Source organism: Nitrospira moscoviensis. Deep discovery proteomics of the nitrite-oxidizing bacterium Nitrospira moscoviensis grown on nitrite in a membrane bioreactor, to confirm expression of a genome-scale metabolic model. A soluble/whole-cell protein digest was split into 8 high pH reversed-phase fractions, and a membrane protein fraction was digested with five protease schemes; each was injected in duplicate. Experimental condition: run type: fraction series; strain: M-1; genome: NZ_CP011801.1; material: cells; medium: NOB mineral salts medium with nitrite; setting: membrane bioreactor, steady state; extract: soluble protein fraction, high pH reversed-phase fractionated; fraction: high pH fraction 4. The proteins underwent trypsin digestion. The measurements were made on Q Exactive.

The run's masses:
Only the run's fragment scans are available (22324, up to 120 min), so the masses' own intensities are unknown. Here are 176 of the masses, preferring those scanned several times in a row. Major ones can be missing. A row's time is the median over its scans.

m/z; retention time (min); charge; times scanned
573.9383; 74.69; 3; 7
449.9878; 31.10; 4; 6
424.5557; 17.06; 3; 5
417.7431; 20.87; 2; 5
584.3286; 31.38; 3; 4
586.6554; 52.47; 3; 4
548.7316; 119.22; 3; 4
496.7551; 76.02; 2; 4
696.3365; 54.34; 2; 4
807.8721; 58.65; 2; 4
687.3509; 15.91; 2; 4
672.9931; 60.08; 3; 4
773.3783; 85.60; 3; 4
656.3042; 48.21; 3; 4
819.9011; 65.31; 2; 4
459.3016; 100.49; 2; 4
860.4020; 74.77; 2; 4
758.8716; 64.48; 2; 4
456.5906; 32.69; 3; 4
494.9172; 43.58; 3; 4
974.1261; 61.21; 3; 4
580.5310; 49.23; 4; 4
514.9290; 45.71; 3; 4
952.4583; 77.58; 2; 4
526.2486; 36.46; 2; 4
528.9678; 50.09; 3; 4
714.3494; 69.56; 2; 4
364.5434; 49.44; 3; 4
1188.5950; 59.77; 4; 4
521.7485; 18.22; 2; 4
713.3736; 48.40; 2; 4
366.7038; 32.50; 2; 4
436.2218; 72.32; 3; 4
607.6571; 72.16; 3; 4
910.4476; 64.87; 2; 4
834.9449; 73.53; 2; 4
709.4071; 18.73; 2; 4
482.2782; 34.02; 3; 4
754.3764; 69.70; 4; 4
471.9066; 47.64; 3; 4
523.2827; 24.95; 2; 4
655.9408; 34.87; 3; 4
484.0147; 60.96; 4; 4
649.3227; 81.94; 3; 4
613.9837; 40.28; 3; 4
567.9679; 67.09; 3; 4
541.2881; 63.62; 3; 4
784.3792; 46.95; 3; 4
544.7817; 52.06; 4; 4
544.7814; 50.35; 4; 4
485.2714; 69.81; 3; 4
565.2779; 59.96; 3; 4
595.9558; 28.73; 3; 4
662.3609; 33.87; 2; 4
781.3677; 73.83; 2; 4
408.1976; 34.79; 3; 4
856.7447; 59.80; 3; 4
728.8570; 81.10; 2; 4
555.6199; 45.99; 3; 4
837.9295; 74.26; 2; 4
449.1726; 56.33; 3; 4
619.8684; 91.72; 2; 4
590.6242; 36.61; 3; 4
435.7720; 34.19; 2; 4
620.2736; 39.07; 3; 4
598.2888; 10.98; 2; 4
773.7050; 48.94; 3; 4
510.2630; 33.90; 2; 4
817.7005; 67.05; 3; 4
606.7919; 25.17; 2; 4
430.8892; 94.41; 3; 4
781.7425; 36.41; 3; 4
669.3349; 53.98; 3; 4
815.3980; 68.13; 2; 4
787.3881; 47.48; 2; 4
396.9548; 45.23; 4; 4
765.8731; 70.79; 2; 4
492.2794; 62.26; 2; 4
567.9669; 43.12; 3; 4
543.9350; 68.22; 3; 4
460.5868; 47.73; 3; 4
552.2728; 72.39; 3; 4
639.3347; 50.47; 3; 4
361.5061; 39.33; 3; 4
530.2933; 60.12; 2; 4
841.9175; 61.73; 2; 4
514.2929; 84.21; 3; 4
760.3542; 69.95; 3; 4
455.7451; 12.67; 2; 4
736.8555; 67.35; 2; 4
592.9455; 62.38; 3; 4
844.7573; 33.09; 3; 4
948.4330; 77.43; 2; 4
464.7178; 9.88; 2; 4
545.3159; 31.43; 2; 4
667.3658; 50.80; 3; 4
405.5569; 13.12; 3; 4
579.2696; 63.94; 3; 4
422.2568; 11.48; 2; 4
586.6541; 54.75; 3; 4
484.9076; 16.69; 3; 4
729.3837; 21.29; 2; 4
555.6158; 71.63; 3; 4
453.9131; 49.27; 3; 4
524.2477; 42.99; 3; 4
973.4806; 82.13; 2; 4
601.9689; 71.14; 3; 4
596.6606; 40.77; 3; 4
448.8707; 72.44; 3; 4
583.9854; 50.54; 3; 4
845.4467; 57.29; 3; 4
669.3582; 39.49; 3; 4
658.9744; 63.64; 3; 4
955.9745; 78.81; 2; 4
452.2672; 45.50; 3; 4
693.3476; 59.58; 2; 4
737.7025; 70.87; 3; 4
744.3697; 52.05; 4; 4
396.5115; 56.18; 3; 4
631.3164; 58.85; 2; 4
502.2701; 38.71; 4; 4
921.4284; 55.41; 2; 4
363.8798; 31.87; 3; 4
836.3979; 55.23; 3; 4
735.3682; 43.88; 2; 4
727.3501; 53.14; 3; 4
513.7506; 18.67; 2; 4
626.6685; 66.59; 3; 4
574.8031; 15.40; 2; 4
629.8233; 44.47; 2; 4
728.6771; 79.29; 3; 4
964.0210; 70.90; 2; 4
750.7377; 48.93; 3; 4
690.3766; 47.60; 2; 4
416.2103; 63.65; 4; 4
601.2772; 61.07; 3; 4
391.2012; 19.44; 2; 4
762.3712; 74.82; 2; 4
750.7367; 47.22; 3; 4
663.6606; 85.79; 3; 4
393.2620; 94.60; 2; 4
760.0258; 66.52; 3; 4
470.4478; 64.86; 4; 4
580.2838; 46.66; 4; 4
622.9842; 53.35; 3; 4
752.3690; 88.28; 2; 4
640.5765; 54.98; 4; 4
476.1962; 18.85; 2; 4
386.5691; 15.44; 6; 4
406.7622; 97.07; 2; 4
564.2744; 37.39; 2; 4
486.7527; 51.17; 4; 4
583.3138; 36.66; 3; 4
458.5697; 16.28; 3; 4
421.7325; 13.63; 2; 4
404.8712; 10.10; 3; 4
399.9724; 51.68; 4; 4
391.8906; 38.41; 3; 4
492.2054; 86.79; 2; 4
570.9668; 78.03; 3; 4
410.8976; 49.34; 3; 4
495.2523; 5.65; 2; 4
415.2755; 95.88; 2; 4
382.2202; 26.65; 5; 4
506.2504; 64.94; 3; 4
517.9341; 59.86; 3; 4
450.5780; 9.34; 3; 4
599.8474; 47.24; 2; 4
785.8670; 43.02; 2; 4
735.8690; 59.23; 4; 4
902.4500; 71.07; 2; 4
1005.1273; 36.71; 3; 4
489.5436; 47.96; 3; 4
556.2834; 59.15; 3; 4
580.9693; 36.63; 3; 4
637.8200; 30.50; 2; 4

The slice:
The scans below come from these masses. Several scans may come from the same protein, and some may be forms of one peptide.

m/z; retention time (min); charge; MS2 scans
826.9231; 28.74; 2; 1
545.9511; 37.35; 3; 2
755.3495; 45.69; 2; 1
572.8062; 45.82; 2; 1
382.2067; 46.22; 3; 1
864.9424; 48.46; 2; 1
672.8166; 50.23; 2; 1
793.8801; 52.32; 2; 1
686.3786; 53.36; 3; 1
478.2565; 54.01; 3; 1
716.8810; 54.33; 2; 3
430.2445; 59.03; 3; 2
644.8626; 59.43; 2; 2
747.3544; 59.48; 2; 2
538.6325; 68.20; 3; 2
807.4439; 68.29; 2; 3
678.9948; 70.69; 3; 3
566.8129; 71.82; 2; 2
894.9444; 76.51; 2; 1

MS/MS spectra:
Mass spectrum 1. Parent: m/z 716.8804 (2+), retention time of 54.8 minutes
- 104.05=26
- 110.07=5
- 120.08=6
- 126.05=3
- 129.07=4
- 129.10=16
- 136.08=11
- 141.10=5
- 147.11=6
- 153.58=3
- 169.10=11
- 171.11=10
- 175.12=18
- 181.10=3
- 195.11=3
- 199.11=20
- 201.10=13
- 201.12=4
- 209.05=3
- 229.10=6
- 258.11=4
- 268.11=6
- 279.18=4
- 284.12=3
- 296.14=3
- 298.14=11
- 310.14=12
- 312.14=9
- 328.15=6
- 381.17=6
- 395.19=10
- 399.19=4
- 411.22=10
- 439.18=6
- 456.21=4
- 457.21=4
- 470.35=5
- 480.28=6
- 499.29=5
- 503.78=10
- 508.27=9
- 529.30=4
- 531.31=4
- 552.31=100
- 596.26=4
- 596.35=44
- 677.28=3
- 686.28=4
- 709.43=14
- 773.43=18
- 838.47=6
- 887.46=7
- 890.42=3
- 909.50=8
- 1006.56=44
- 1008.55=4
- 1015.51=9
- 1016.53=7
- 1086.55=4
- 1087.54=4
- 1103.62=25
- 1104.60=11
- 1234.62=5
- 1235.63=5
Putative peptide: TPMPPAELPPVAGR
Chance of being right: 0.99
Assigned peaks: 104.05 -> Imm-M, 129.07 -> int AG, 141.10 -> int PA-CO, 169.10 -> int PA, 171.11 -> a2, 175.12 -> y1, 181.10 -> b2-H2O, 195.11 -> int PP, 199.11 -> b2, 201.10 -> int PM-CO, 229.10 -> int PM, 298.14 -> int PAE, 312.14 -> b3-H2O, 395.19 -> int PPAE, 411.22 -> y8-NH3++, 499.29 -> y5, 503.78 -> y10++, 508.27 -> int PPAEL, 552.31 -> y11++, 596.35 -> y6, 709.43 -> y7, 838.47 -> y8, 909.50 -> y9, 1006.56 -> y10, 1103.62 -> y11

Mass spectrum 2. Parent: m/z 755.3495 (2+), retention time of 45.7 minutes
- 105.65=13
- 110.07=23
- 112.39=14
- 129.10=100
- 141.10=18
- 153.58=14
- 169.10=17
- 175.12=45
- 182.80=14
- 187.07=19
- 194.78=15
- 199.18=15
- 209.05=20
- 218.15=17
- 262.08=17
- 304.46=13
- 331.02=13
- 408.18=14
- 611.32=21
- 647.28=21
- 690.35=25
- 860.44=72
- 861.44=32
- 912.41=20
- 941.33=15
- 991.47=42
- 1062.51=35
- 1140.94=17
Putative peptide: VSNM(ox)AMGITEAVDR
Chance of being right: 0.90
Assigned peaks: 169.10 -> b2-H2O, 175.12 -> y1, 690.35 -> y6, 860.44 -> y8, 991.47 -> y9, 1062.51 -> y10

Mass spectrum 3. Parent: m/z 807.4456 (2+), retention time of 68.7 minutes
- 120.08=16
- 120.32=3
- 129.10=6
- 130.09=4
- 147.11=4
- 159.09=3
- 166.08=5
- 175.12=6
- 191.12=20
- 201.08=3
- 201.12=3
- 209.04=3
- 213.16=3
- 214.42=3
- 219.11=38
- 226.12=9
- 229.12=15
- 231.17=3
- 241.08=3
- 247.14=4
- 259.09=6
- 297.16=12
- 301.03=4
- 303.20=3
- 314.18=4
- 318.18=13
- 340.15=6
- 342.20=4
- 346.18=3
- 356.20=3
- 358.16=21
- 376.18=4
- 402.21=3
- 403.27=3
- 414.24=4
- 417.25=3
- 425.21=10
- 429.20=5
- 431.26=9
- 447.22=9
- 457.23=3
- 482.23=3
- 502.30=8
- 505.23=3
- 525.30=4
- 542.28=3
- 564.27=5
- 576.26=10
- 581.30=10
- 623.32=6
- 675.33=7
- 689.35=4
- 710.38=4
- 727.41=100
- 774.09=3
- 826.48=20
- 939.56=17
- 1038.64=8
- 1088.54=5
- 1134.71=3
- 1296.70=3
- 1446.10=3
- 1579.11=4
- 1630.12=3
Putative peptide: AFVEEVLVPQAQGVK
Chance of being right: 0.99
Assigned peaks: 120.08 -> Imm-F, 129.10 -> y1-H2O, 130.09 -> y1-NH3, 147.11 -> y1, 191.12 -> a2, 201.12 -> int VE-CO, 213.16 -> int VL, 219.11 -> b2, 226.12 -> int PQ, 229.12 -> int VE, 241.08 -> int EE-H2O, 247.14 -> int FV, 259.09 -> int EE, 297.16 -> int PQA, 303.20 -> y3, 318.18 -> b3, 340.15 -> int VEE-H2O, 342.20 -> int EVL, 358.16 -> int VEE, 376.18 -> int FVE, 414.24 -> y4-NH3, 425.21 -> int PQAQ, 431.26 -> y4, 447.22 -> b4, 457.23 -> int VEEV, 482.23 -> int PQAQG, 502.30 -> y5, 505.23 -> int FVEE, 576.26 -> b5, 581.30 -> int PQAQGV, 675.33 -> b6, 710.38 -> y7-NH3, 727.41 -> y7, 826.48 -> y8, 939.56 -> y9, 1038.64 -> y10, 1296.70 -> y12

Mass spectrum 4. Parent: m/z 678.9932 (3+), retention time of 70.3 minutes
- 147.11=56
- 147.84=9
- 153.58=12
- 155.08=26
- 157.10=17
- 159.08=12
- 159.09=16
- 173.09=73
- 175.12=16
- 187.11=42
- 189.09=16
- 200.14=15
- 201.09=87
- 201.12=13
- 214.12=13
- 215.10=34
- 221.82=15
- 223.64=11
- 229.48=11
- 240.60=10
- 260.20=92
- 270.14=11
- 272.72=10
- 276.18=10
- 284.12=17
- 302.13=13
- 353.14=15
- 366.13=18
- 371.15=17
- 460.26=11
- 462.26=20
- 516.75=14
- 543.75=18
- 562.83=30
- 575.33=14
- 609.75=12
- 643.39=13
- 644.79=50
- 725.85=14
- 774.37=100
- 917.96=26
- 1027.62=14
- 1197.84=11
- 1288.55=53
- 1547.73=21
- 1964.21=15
Putative peptide: AETSVPGSMREEWLSDLK
Chance of being right: 0.90
Assigned peaks: 147.11 -> y1, 155.08 -> int PG, 159.09 -> Imm-W, 173.09 -> a2, 187.11 -> int SV, 189.09 -> int TS, 201.09 -> b2, 201.12 -> int LS, 260.20 -> y2, 284.12 -> b3-H2O, 302.13 -> b3, 371.15 -> b4-H2O, 462.26 -> y4, 575.33 -> y5, 725.85 -> y12++, 774.37 -> y13++, 917.96 -> y16++, 1547.73 -> y13

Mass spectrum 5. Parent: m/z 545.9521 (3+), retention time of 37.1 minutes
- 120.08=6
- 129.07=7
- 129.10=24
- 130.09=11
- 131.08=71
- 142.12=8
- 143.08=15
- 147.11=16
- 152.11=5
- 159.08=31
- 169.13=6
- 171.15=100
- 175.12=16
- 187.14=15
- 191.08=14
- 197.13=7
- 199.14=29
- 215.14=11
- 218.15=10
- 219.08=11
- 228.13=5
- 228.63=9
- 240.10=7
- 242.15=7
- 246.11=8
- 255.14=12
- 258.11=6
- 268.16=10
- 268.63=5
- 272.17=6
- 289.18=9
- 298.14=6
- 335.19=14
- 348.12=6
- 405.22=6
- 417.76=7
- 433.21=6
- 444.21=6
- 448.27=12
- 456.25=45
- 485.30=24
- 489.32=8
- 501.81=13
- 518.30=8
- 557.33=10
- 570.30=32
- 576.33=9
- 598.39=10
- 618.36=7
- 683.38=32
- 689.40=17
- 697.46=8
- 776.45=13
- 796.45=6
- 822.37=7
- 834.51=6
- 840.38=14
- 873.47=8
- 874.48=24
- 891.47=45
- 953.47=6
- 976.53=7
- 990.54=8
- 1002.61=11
Putative peptide: SASMEQPAHVIPVAAK
Chance of being right: 0.99
Assigned peaks: 129.10 -> y1-H2O, 130.09 -> y1-NH3, 131.08 -> a2, 147.11 -> y1, 159.08 -> b2, 218.15 -> y2, 242.15 -> int VAA, 246.11 -> b3, 268.16 -> int PVA, 289.18 -> y3, 348.12 -> int SME, 405.22 -> int PAHV, 417.76 -> y8++, 485.30 -> y5, 501.81 -> y10++, 518.30 -> int PAHVI, 598.39 -> y6, 697.46 -> y7, 834.51 -> y8, 1002.61 -> y10
Apparently also in the isolation window: EGKGDGPAGAILNPSPR, 3+, precursor 545.95. Ions: 175.12 -> y1, 272.17 -> y2, 456.25 -> y4, 570.30 -> y5, 683.38 -> y6, 840.38 -> b10, 953.47 -> b11

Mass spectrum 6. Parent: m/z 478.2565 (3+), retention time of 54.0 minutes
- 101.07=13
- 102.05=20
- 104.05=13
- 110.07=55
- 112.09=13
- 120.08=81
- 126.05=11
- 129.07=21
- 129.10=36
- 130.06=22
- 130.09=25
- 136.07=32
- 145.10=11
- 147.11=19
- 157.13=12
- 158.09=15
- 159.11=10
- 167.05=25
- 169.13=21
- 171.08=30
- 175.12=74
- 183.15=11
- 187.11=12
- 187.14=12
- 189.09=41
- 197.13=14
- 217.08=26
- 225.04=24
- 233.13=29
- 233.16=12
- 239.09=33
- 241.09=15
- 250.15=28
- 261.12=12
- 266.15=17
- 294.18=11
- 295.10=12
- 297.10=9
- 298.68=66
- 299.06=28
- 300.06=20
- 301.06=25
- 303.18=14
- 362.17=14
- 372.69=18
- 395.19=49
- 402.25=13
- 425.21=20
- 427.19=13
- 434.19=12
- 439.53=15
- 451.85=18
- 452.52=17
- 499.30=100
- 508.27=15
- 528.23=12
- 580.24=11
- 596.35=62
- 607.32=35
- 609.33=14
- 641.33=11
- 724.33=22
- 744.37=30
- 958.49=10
The same neutral mass as scan 1, at another charge. Recurring here: scan 1's y1, y5 and y6.
Putative peptide: TPMPPAELPPVAGR
Chance of being right: 0.90
Assigned peaks: 102.05 -> Imm-E, 104.05 -> Imm-M, 112.09 -> Imm-R-NH3, 158.09 -> y1-NH3, 175.12 -> y1, 250.15 -> y5++, 266.15 -> int PPA, 294.18 -> int PPV, 298.68 -> y6++, 303.18 -> y3, 395.19 -> int PPAE, 402.25 -> y4, 499.30 -> y5, 508.27 -> int PPAEL, 596.35 -> y6, 724.33 -> b7

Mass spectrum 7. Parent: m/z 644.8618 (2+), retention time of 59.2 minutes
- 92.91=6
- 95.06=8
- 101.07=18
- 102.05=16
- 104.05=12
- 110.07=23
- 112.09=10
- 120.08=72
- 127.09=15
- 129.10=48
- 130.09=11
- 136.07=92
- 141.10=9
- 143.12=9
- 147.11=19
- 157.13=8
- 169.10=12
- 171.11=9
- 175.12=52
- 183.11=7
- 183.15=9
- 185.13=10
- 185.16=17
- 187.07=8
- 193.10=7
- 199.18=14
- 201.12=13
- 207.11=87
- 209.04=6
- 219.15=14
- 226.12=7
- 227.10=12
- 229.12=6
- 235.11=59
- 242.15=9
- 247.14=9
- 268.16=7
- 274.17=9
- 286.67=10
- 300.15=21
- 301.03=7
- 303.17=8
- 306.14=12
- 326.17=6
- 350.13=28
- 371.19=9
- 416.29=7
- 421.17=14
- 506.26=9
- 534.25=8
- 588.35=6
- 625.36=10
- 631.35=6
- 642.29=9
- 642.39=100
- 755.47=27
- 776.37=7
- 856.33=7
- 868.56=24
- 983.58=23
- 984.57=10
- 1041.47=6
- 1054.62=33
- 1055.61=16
Putative peptide: AYADLIPELKR
Chance of being right: 0.99
Assigned peaks: 102.05 -> Imm-E, 112.09 -> Imm-R-NH3, 136.07 -> Imm-Y, 175.12 -> y1, 187.07 -> int AD, 201.12 -> int DL-CO, 207.11 -> a2, 227.10 -> int PE, 229.12 -> int DL, 235.11 -> b2, 300.15 -> int ADL, 306.14 -> b3, 350.13 -> int YAD, 416.29 -> y3, 421.17 -> b4, 506.26 -> a5, 534.25 -> b5, 625.36 -> y5-NH3, 642.39 -> y5, 755.47 -> y6, 868.56 -> y7, 983.58 -> y8, 1054.62 -> y9

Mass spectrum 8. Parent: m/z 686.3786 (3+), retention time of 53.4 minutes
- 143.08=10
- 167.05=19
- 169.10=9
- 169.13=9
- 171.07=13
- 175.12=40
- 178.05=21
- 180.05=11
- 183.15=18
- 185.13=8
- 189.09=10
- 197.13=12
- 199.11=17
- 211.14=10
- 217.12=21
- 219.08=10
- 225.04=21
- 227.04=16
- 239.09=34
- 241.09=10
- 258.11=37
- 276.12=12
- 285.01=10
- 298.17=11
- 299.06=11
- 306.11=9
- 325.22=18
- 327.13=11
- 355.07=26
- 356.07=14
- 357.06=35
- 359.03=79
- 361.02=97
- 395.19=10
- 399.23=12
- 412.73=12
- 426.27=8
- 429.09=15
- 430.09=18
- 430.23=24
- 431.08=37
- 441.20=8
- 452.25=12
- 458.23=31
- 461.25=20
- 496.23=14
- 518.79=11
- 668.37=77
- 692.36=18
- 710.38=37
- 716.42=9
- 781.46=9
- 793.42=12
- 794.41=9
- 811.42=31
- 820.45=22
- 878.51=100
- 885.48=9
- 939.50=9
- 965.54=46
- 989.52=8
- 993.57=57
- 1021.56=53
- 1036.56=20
Putative peptide: LERPVDTPLPPAETPVKTP
Chance of being right: 0.90
Assigned peaks: 199.11 -> y2-H2O, 217.12 -> y2, 298.17 -> b5++, 399.23 -> b3, 412.73 -> y8-H2O++, 426.27 -> y4-H2O, 461.25 -> y9-H2O++, 518.79 -> y10++, 692.36 -> b6-H2O, 710.38 -> b6, 793.42 -> b7-H2O, 794.41 -> b7-NH3, 811.42 -> b7, 939.50 -> y9, 993.57 -> a9, 1021.56 -> b9, 1036.56 -> y10
Apparently also in the isolation window: STSMSPLPIPADR, 2+, precursor 686.35. Ions: 175.12 -> y1, 189.09 -> b2, 276.12 -> b3, 458.23 -> y4, 668.37 -> y6, 781.46 -> y7, 878.51 -> y8, 965.54 -> y9

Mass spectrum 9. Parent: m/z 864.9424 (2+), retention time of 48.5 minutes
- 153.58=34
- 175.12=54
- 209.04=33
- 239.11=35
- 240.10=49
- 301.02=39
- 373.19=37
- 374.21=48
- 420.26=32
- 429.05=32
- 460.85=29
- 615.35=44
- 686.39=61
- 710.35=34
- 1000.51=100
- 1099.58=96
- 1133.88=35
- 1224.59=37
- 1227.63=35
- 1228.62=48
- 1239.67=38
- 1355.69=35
Putative peptide: LMQQQVNAEAGAIAQR with an M+1 precursor
Chance of being right: 0.99
Assigned peaks: 175.12 -> y1, 373.19 -> b3, 374.21 -> y3, 615.35 -> y6, 686.39 -> y7, 710.35 -> b6-H2O, 1000.51 -> y10, 1099.58 -> y11, 1227.63 -> y12, 1355.69 -> y13

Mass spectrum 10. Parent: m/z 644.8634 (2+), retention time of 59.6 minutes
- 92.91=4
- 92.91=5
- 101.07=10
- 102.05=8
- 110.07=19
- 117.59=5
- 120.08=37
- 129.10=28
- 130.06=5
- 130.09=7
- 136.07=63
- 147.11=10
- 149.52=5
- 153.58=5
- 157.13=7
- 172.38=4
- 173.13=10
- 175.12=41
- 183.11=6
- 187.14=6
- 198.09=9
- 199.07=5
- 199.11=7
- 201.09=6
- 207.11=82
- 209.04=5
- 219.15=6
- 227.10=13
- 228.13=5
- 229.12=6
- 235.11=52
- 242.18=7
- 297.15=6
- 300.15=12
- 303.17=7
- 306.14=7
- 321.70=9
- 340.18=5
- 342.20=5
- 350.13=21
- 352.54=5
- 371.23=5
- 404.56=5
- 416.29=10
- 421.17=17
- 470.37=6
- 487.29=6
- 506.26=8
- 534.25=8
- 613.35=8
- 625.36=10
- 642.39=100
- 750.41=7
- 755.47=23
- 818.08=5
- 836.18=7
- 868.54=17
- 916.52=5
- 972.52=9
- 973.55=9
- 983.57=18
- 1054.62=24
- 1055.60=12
The same precursor as scan 7 and at about the same time. Shared peaks include scan 7's b5, y1, y3, y5, y6, y7, y8 and y9.
Putative peptide: AYADLIPELKR
Chance of being right: 0.99
Assigned peaks: 102.05 -> Imm-E, 136.07 -> Imm-Y, 175.12 -> y1, 199.11 -> int PE-CO, 207.11 -> a2, 227.10 -> int PE, 229.12 -> int DL, 235.11 -> b2, 242.18 -> int LK, 300.15 -> int ADL, 306.14 -> b3, 321.70 -> y5++, 340.18 -> int IPE, 350.13 -> int YAD, 371.23 -> int ELK, 416.29 -> y3, 421.17 -> b4, 506.26 -> a5, 534.25 -> b5, 625.36 -> y5-NH3, 642.39 -> y5, 755.47 -> y6, 868.54 -> y7, 983.57 -> y8, 1054.62 -> y9

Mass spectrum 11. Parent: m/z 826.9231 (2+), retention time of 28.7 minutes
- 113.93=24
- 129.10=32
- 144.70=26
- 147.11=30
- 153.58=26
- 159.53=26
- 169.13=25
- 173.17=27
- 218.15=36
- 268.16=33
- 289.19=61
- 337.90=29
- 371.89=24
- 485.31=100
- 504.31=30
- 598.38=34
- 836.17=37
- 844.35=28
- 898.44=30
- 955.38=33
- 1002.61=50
Putative peptide: SASM(ox)EQPAHVIPVAAK with an M+1 precursor
Chance of being right: 0.90
Assigned peaks: 129.10 -> y1-H2O, 147.11 -> y1, 218.15 -> y2, 268.16 -> int PVA, 289.19 -> y3, 485.31 -> y5, 598.38 -> y6, 955.38 -> b9, 1002.61 -> y10

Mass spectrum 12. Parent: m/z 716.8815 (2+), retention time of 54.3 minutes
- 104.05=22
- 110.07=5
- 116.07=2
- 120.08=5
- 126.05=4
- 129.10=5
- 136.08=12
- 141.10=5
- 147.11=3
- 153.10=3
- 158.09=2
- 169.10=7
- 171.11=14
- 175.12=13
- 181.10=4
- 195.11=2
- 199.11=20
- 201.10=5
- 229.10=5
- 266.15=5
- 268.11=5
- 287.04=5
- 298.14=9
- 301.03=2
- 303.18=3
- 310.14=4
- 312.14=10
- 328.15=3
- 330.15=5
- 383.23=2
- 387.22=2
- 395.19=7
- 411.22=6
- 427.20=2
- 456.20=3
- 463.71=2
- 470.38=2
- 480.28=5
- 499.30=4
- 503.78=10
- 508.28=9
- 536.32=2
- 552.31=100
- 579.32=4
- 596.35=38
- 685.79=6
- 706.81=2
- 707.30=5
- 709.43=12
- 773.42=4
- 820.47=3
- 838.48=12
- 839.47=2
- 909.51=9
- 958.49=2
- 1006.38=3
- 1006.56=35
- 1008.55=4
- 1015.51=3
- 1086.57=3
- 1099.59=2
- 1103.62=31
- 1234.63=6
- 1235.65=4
The same neutral mass as scan 6, in a different charge state and at about the same time. Shared peaks include that scan's y1, y3, y5 and y6.
Putative peptide: TPMPPAELPPVAGR
Chance of being right: 0.99
Assigned peaks: 104.05 -> Imm-M, 141.10 -> int PA-CO, 158.09 -> y1-NH3, 169.10 -> int PA, 171.11 -> a2, 175.12 -> y1, 181.10 -> b2-H2O, 195.11 -> int PP, 199.11 -> b2, 201.10 -> int PM-CO, 229.10 -> int PM, 266.15 -> int PPA, 298.14 -> int PAE, 303.18 -> y3, 312.14 -> b3-H2O, 330.15 -> b3, 395.19 -> int PPAE, 411.22 -> int PAEL, 427.20 -> b4, 499.30 -> y5, 503.78 -> y10++, 508.28 -> int PPAEL, 552.31 -> y11++, 579.32 -> y6-NH3, 596.35 -> y6, 709.43 -> y7, 820.47 -> y8-H2O, 838.48 -> y8, 909.51 -> y9, 1006.56 -> y10, 1103.62 -> y11

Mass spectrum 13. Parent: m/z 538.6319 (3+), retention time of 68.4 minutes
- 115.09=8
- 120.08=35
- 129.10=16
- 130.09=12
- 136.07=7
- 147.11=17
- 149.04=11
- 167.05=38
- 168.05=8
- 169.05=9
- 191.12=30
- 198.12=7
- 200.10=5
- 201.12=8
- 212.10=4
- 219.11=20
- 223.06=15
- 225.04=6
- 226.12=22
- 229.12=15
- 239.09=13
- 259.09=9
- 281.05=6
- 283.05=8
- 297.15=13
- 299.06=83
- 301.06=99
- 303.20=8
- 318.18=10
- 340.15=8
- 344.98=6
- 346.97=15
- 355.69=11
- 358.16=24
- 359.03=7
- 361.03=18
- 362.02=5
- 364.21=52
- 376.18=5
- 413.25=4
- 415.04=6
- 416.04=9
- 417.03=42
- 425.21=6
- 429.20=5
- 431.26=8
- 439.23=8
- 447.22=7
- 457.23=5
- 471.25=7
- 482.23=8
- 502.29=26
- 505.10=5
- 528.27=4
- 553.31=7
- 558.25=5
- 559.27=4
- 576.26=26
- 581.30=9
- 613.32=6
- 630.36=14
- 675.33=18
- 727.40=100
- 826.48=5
The same neutral mass as scan 3, in a different charge state and at about the same time. The peaks in common include that scan's b5, b6, y1, y3, y4, y5, y7 and y8.
Putative peptide: AFVEEVLVPQAQGVK
Chance of being right: 0.99
Assigned peaks: 120.08 -> Imm-F, 129.10 -> y1-H2O, 130.09 -> y1-NH3, 147.11 -> y1, 191.12 -> a2, 219.11 -> b2, 297.15 -> int PQA, 303.20 -> y3, 318.18 -> b3, 340.15 -> int VEE-H2O, 355.69 -> y7-NH3++, 358.16 -> int VEE, 364.21 -> y7++, 376.18 -> int FVE, 413.25 -> y4-H2O, 425.21 -> int PQAQ, 431.26 -> y4, 447.22 -> b4, 471.25 -> int EEVL, 482.23 -> int PQAQG, 502.29 -> y5, 558.25 -> b5-H2O, 576.26 -> b5, 581.30 -> int PQAQGV, 613.32 -> y6-NH3, 630.36 -> y6, 675.33 -> b6, 727.40 -> y7, 826.48 -> y8

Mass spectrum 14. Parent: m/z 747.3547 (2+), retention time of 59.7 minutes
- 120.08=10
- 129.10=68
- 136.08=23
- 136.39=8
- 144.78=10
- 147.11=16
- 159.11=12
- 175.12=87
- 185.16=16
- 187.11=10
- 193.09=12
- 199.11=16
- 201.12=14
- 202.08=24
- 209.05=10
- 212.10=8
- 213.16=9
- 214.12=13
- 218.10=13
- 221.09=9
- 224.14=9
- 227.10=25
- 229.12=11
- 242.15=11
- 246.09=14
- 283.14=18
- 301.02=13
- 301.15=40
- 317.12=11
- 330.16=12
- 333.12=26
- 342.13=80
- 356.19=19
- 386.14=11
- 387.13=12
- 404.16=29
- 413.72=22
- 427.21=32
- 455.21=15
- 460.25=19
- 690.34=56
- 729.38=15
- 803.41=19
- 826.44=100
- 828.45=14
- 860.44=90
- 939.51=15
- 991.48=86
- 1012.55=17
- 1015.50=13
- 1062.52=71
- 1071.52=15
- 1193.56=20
Compared with scan 2, this peptide measures about 15.99 Da lighter. Shared peaks include scan 2's y1, y6, y8, y9 and y10.
Putative peptide: VSNMAMGITEAVDR
Chance of being right: 0.99
Assigned peaks: 159.11 -> a2, 175.12 -> y1, 187.11 -> b2, 283.14 -> b3-H2O, 301.15 -> b3, 317.12 -> int NMA, 333.12 -> int SNM, 404.16 -> int SNMA, 460.25 -> y4, 690.34 -> y6, 803.41 -> y7, 860.44 -> y8, 991.48 -> y9, 1062.52 -> y10, 1193.56 -> y11

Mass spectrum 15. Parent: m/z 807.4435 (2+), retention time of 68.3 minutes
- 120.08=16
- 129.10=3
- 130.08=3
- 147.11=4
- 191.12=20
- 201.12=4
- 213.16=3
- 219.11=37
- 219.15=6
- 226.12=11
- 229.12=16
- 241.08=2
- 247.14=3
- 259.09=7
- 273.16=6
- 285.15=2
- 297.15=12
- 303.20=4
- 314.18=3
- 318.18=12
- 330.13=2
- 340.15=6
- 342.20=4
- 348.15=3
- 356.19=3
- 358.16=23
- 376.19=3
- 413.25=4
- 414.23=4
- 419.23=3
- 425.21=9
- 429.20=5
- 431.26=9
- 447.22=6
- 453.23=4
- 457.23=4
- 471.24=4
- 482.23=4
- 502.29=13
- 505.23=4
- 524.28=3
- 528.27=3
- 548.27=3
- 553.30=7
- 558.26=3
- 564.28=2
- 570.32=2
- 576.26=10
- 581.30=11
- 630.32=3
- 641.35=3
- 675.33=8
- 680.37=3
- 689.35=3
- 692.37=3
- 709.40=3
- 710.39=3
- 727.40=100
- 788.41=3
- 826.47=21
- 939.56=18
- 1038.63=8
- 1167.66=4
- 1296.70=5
Same neutral mass as scan 13, at another charge and at about the same time. Shared peaks include that scan's b5, b6, y1, y3, y4, y5, y7 and y8.
Putative peptide: AFVEEVLVPQAQGVK
Chance of being right: 0.99
Assigned peaks: 120.08 -> Imm-F, 129.10 -> y1-H2O, 130.08 -> y1-NH3, 147.11 -> y1, 191.12 -> a2, 201.12 -> int VE-CO, 213.16 -> int VL, 219.11 -> b2, 226.12 -> int PQ, 229.12 -> int VE, 241.08 -> int EE-H2O, 247.14 -> int FV, 259.09 -> int EE, 285.15 -> int QGV, 297.15 -> int PQA, 303.20 -> y3, 318.18 -> b3, 340.15 -> int VEE-H2O, 342.20 -> int EVL, 356.19 -> int AQGV, 358.16 -> int VEE, 376.19 -> int FVE, 413.25 -> y4-H2O, 414.23 -> y4-NH3, 419.23 -> a4, 425.21 -> int PQAQ, 431.26 -> y4, 447.22 -> b4, 457.23 -> int VEEV, 471.24 -> int EEVL, 482.23 -> int PQAQG, 502.29 -> y5, 505.23 -> int FVEE, 548.27 -> a5, 558.26 -> b5-H2O, 576.26 -> b5, 581.30 -> int PQAQGV, 675.33 -> b6, 710.39 -> y7-NH3, 727.40 -> y7, 788.41 -> b7, 826.47 -> y8, 939.56 -> y9, 1038.63 -> y10, 1167.66 -> y11, 1296.70 -> y12

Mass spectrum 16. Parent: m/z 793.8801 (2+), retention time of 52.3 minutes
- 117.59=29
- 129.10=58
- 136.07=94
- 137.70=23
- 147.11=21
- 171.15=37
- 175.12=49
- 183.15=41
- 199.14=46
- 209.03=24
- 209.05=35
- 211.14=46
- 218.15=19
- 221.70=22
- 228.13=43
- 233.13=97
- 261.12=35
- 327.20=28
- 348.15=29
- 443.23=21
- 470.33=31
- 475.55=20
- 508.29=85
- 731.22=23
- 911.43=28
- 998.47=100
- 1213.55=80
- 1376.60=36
Putative peptide: LPYSQSGQW(diox)GYLR
Chance of being right: 0.85
Assigned peaks: 136.07 -> Imm-Y, 175.12 -> y1, 183.15 -> a2, 211.14 -> b2, 233.13 -> int PY-CO, 261.12 -> int PY, 348.15 -> int PYS, 443.23 -> b4-H2O, 508.29 -> y4, 911.43 -> y7, 998.47 -> y8, 1213.55 -> y10, 1376.60 -> y11

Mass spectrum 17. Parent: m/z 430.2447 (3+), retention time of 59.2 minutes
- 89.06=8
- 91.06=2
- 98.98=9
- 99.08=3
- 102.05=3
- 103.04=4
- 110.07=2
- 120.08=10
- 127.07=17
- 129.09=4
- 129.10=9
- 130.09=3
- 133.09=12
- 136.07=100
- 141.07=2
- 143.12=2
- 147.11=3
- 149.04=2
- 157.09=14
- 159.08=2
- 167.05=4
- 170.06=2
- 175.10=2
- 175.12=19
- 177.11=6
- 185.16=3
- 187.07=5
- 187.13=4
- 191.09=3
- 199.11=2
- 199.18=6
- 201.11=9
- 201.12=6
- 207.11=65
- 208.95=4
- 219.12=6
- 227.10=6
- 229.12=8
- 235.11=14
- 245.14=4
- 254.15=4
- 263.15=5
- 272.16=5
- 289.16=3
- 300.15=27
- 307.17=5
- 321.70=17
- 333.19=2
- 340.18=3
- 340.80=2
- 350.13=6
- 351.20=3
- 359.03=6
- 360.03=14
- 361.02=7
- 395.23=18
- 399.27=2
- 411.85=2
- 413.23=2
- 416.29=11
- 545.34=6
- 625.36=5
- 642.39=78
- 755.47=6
The same neutral mass as scan 10, at another charge and at about the same time. Shared peaks include scan 10's b2, y1, y3, y5, y5++ and y6.
Putative peptide: AYADLIPELKR
Chance of being right: 0.99
Assigned peaks: 102.05 -> Imm-E, 136.07 -> Imm-Y, 159.08 -> int AD-CO, 175.12 -> y1, 187.07 -> int AD, 199.11 -> int PE-CO, 201.12 -> int DL-CO, 207.11 -> a2, 227.10 -> int PE, 229.12 -> int DL, 235.11 -> b2, 300.15 -> int ADL, 321.70 -> y5++, 340.18 -> int IPE, 350.13 -> int YAD, 399.27 -> y3-NH3, 413.23 -> int ADLI, 416.29 -> y3, 545.34 -> y4, 625.36 -> y5-NH3, 642.39 -> y5, 755.47 -> y6

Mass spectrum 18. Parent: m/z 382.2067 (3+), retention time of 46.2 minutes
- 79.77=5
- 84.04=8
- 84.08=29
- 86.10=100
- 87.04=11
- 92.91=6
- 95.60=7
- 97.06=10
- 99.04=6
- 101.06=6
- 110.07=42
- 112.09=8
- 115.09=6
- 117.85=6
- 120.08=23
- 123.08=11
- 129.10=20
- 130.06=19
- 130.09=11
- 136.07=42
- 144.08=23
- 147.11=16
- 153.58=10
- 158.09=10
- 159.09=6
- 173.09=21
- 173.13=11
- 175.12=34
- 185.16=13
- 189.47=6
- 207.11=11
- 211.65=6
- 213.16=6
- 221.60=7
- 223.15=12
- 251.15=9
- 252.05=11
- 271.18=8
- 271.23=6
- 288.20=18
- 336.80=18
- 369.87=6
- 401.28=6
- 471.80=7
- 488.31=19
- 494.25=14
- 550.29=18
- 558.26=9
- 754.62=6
Putative peptide: HIDGYASLLR
Chance of being right: 0.99
Assigned peaks: 86.10 -> Imm-L/I, 110.07 -> Imm-H, 112.09 -> Imm-R-NH3, 136.07 -> Imm-Y, 158.09 -> y1-NH3, 175.12 -> y1, 223.15 -> a2, 251.15 -> b2, 271.18 -> y2-NH3, 288.20 -> y2, 401.28 -> y3, 488.31 -> y4

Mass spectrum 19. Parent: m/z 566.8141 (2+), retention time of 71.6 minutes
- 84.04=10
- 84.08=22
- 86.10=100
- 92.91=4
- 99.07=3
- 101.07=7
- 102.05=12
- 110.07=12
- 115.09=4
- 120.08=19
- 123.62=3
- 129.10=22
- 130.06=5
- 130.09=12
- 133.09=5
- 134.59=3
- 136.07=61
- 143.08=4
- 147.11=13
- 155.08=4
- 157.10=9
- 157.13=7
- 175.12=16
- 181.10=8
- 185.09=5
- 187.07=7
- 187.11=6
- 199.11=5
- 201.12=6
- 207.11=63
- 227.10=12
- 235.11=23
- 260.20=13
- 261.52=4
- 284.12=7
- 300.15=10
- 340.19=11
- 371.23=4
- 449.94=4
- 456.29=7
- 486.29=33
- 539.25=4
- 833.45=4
Compared with scan 7, this peptide measures about 156.10 Da lighter. Shared peaks include scan 7's b2. Shifted by that mass: scan 7's y3 to 260.20 (y2 here), y5 to 486.29 (y4 here).
Putative peptide: AYADLIPELK
Chance of being right: 0.90
Assigned peaks: 84.04 -> Imm-E-H2O, 84.08 -> Imm-K-NH3, 86.10 -> Imm-L/I, 102.05 -> Imm-E, 129.10 -> y1-H2O, 130.09 -> y1-NH3, 136.07 -> Imm-Y, 147.11 -> y1, 187.07 -> int AD, 199.11 -> int PE-CO, 207.11 -> a2, 227.10 -> int PE, 235.11 -> b2, 260.20 -> y2, 300.15 -> int ADL, 340.19 -> int IPE, 371.23 -> y3-H2O, 486.29 -> y4

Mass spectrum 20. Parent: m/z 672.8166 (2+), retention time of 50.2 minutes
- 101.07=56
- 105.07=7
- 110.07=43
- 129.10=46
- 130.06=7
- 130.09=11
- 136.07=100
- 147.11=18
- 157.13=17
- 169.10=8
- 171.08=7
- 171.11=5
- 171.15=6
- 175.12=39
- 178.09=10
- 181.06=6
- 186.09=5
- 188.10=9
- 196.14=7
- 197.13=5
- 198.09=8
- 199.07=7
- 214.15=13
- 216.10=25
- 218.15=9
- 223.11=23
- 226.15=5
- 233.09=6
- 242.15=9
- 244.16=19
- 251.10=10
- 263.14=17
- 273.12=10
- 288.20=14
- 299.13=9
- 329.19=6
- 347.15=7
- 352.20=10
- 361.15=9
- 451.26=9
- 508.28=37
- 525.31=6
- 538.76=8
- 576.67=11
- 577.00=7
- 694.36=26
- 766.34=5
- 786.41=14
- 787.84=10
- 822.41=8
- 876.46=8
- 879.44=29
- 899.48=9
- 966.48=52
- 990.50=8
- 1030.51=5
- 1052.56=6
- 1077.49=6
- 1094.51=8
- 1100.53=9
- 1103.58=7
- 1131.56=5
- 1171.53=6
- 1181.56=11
Putative peptide: YSQSGQWGYLR
Chance of being right: 0.99
Assigned peaks: 101.07 -> Imm-Q, 136.07 -> Imm-Y, 175.12 -> y1, 186.09 -> int GQ, 188.10 -> int SQ-CO, 198.09 -> int SQ-H2O, 216.10 -> int SQ, 223.11 -> a2, 233.09 -> b2-H2O, 251.10 -> b2, 273.12 -> int QSG, 288.20 -> y2, 361.15 -> b3-H2O, 451.26 -> y3, 508.28 -> y4, 538.76 -> y9-H2O++, 694.36 -> y5, 879.44 -> y7, 966.48 -> y8, 1181.56 -> y10

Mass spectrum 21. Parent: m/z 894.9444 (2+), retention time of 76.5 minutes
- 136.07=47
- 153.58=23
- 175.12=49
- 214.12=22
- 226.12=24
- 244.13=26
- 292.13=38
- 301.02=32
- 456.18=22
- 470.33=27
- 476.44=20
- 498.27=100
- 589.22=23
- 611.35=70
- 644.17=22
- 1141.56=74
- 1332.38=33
Putative peptide: GSVYQIVQMGDLPPER
Chance of being right: 0.90
Assigned peaks: 136.07 -> Imm-Y, 175.12 -> y1, 226.12 -> b3-H2O, 244.13 -> b3, 292.13 -> int YQ, 498.27 -> y4, 611.35 -> y5, 1141.56 -> y10

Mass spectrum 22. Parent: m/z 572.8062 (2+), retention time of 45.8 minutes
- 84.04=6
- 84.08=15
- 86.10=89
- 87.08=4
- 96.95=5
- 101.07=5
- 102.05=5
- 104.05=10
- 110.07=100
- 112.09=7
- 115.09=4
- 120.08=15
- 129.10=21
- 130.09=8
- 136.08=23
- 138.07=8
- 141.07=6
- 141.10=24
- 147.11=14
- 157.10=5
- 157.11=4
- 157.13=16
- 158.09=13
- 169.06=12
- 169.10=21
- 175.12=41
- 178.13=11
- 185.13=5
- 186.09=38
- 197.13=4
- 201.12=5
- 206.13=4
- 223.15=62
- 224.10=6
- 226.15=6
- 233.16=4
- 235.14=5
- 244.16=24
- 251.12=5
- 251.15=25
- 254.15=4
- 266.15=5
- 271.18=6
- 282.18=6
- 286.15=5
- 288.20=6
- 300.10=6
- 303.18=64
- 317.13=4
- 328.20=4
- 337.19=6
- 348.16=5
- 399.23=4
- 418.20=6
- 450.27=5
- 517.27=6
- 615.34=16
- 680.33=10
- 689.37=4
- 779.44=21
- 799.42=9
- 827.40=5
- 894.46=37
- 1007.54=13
The same neutral mass as scan 18, in a different charge state and at about the same time. Recurring here: that scan's b2, y1 and y2.
Putative peptide: HIDGYASLLR
Chance of being right: 0.99
Assigned peaks: 86.10 -> Imm-L/I, 110.07 -> Imm-H, 112.09 -> Imm-R-NH3, 136.08 -> Imm-Y, 157.11 -> y1-H2O, 158.09 -> y1-NH3, 175.12 -> y1, 201.12 -> int SL, 223.15 -> a2, 251.15 -> b2, 271.18 -> y2-NH3, 288.20 -> y2, 348.16 -> b3-H2O, 779.44 -> y7, 894.46 -> y8, 1007.54 -> y9

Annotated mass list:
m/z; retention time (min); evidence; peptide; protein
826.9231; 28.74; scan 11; SASM(ox)EQPAHVIPVAAK with an M+1 precursor; Plastocyanin-like domain-containing protein (A0A0K2GHG0)
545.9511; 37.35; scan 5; SASMEQPAHVIPVAAK; Plastocyanin-like domain-containing protein (A0A0K2GHG0)
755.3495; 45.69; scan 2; VSNM(ox)AMGITEAVDR; Putative 2-oxoglutarate-Fe(II) oxygenase superfamily (A0A0K2G7K3)
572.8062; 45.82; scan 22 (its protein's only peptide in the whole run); HIDGYASLLR; histidine kinase (A0A0K2G6N8) (rests on one peptide)
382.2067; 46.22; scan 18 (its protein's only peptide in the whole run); HIDGYASLLR; histidine kinase (A0A0K2G6N8) (rests on one peptide)
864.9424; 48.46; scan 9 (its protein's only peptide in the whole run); LMQQQVNAEAGAIAQR with an M+1 precursor; histidine kinase (A0A0K2G6N8) (rests on one peptide)
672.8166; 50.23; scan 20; YSQSGQWGYLR; Plastocyanin-like domain-containing protein (A0A0K2GHG0)
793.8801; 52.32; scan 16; LPYSQSGQW(diox)GYLR; Plastocyanin-like domain-containing protein (A0A0K2GHG0)
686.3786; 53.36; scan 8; LERPVDTPLPPAETPVKTP; Putative general secretion pathway protein D (A0A0K2GJ26)
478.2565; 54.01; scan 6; TPMPPAELPPVAGR; Putative Peptidase M48, Ste24p (A0A0K2G8I6)
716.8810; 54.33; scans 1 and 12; TPMPPAELPPVAGR; Putative Peptidase M48, Ste24p (A0A0K2G8I6)
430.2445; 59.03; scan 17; AYADLIPELKR; pyrD
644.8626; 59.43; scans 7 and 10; AYADLIPELKR; pyrD
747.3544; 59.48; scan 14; VSNMAMGITEAVDR; Putative 2-oxoglutarate-Fe(II) oxygenase superfamily (A0A0K2G7K3)
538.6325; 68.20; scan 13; AFVEEVLVPQAQGVK; Putative 2-oxoglutarate-Fe(II) oxygenase superfamily (A0A0K2G7K3)
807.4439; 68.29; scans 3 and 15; AFVEEVLVPQAQGVK; Putative 2-oxoglutarate-Fe(II) oxygenase superfamily (A0A0K2G7K3)
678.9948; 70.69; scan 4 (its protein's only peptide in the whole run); AETSVPGSMREEWLSDLK; DUF3501 domain-containing protein (A0A0K2GIE2) (rests on one peptide)
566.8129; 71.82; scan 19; AYADLIPELK; pyrD
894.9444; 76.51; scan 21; GSVYQIVQMGDLPPER; Putative general secretion pathway protein D (A0A0K2GJ26)

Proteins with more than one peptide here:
- Scans 2, 3, 13, 14 and 15: 2 peptides of Putative 2-oxoglutarate-Fe(II) oxygenase superfamily (NITMOv2_0492, A0A0K2G7K3). These scans cover residues 2-15 and 45-59 of its 252 residues.
- Scans 5, 11, 16 and 20: 3 peptides of Plastocyanin-like domain-containing protein (NITMOv2_3660, A0A0K2GHG0). These scans cover residues 1566-1578 and 1599-1614 of its 1614 residues.
- Scans 7, 10, 17 and 19: 2 peptides of Dihydroorotate dehydrogenase (pyrD, A0A0K2G972). These scans cover residues 80-90 of its 309 residues.
- Scans 8 and 21: 2 peptides of Putative general secretion pathway protein D (NITMOv2_4575, A0A0K2GJ26). These scans cover residues 157-172 and 549-567 of its 567 residues.
- Scans 9, 18 and 22: 2 peptides of histidine kinase (NITMOv2_0155, A0A0K2G6N8). These scans cover residues 153-168 and 288-297 of its 495 residues.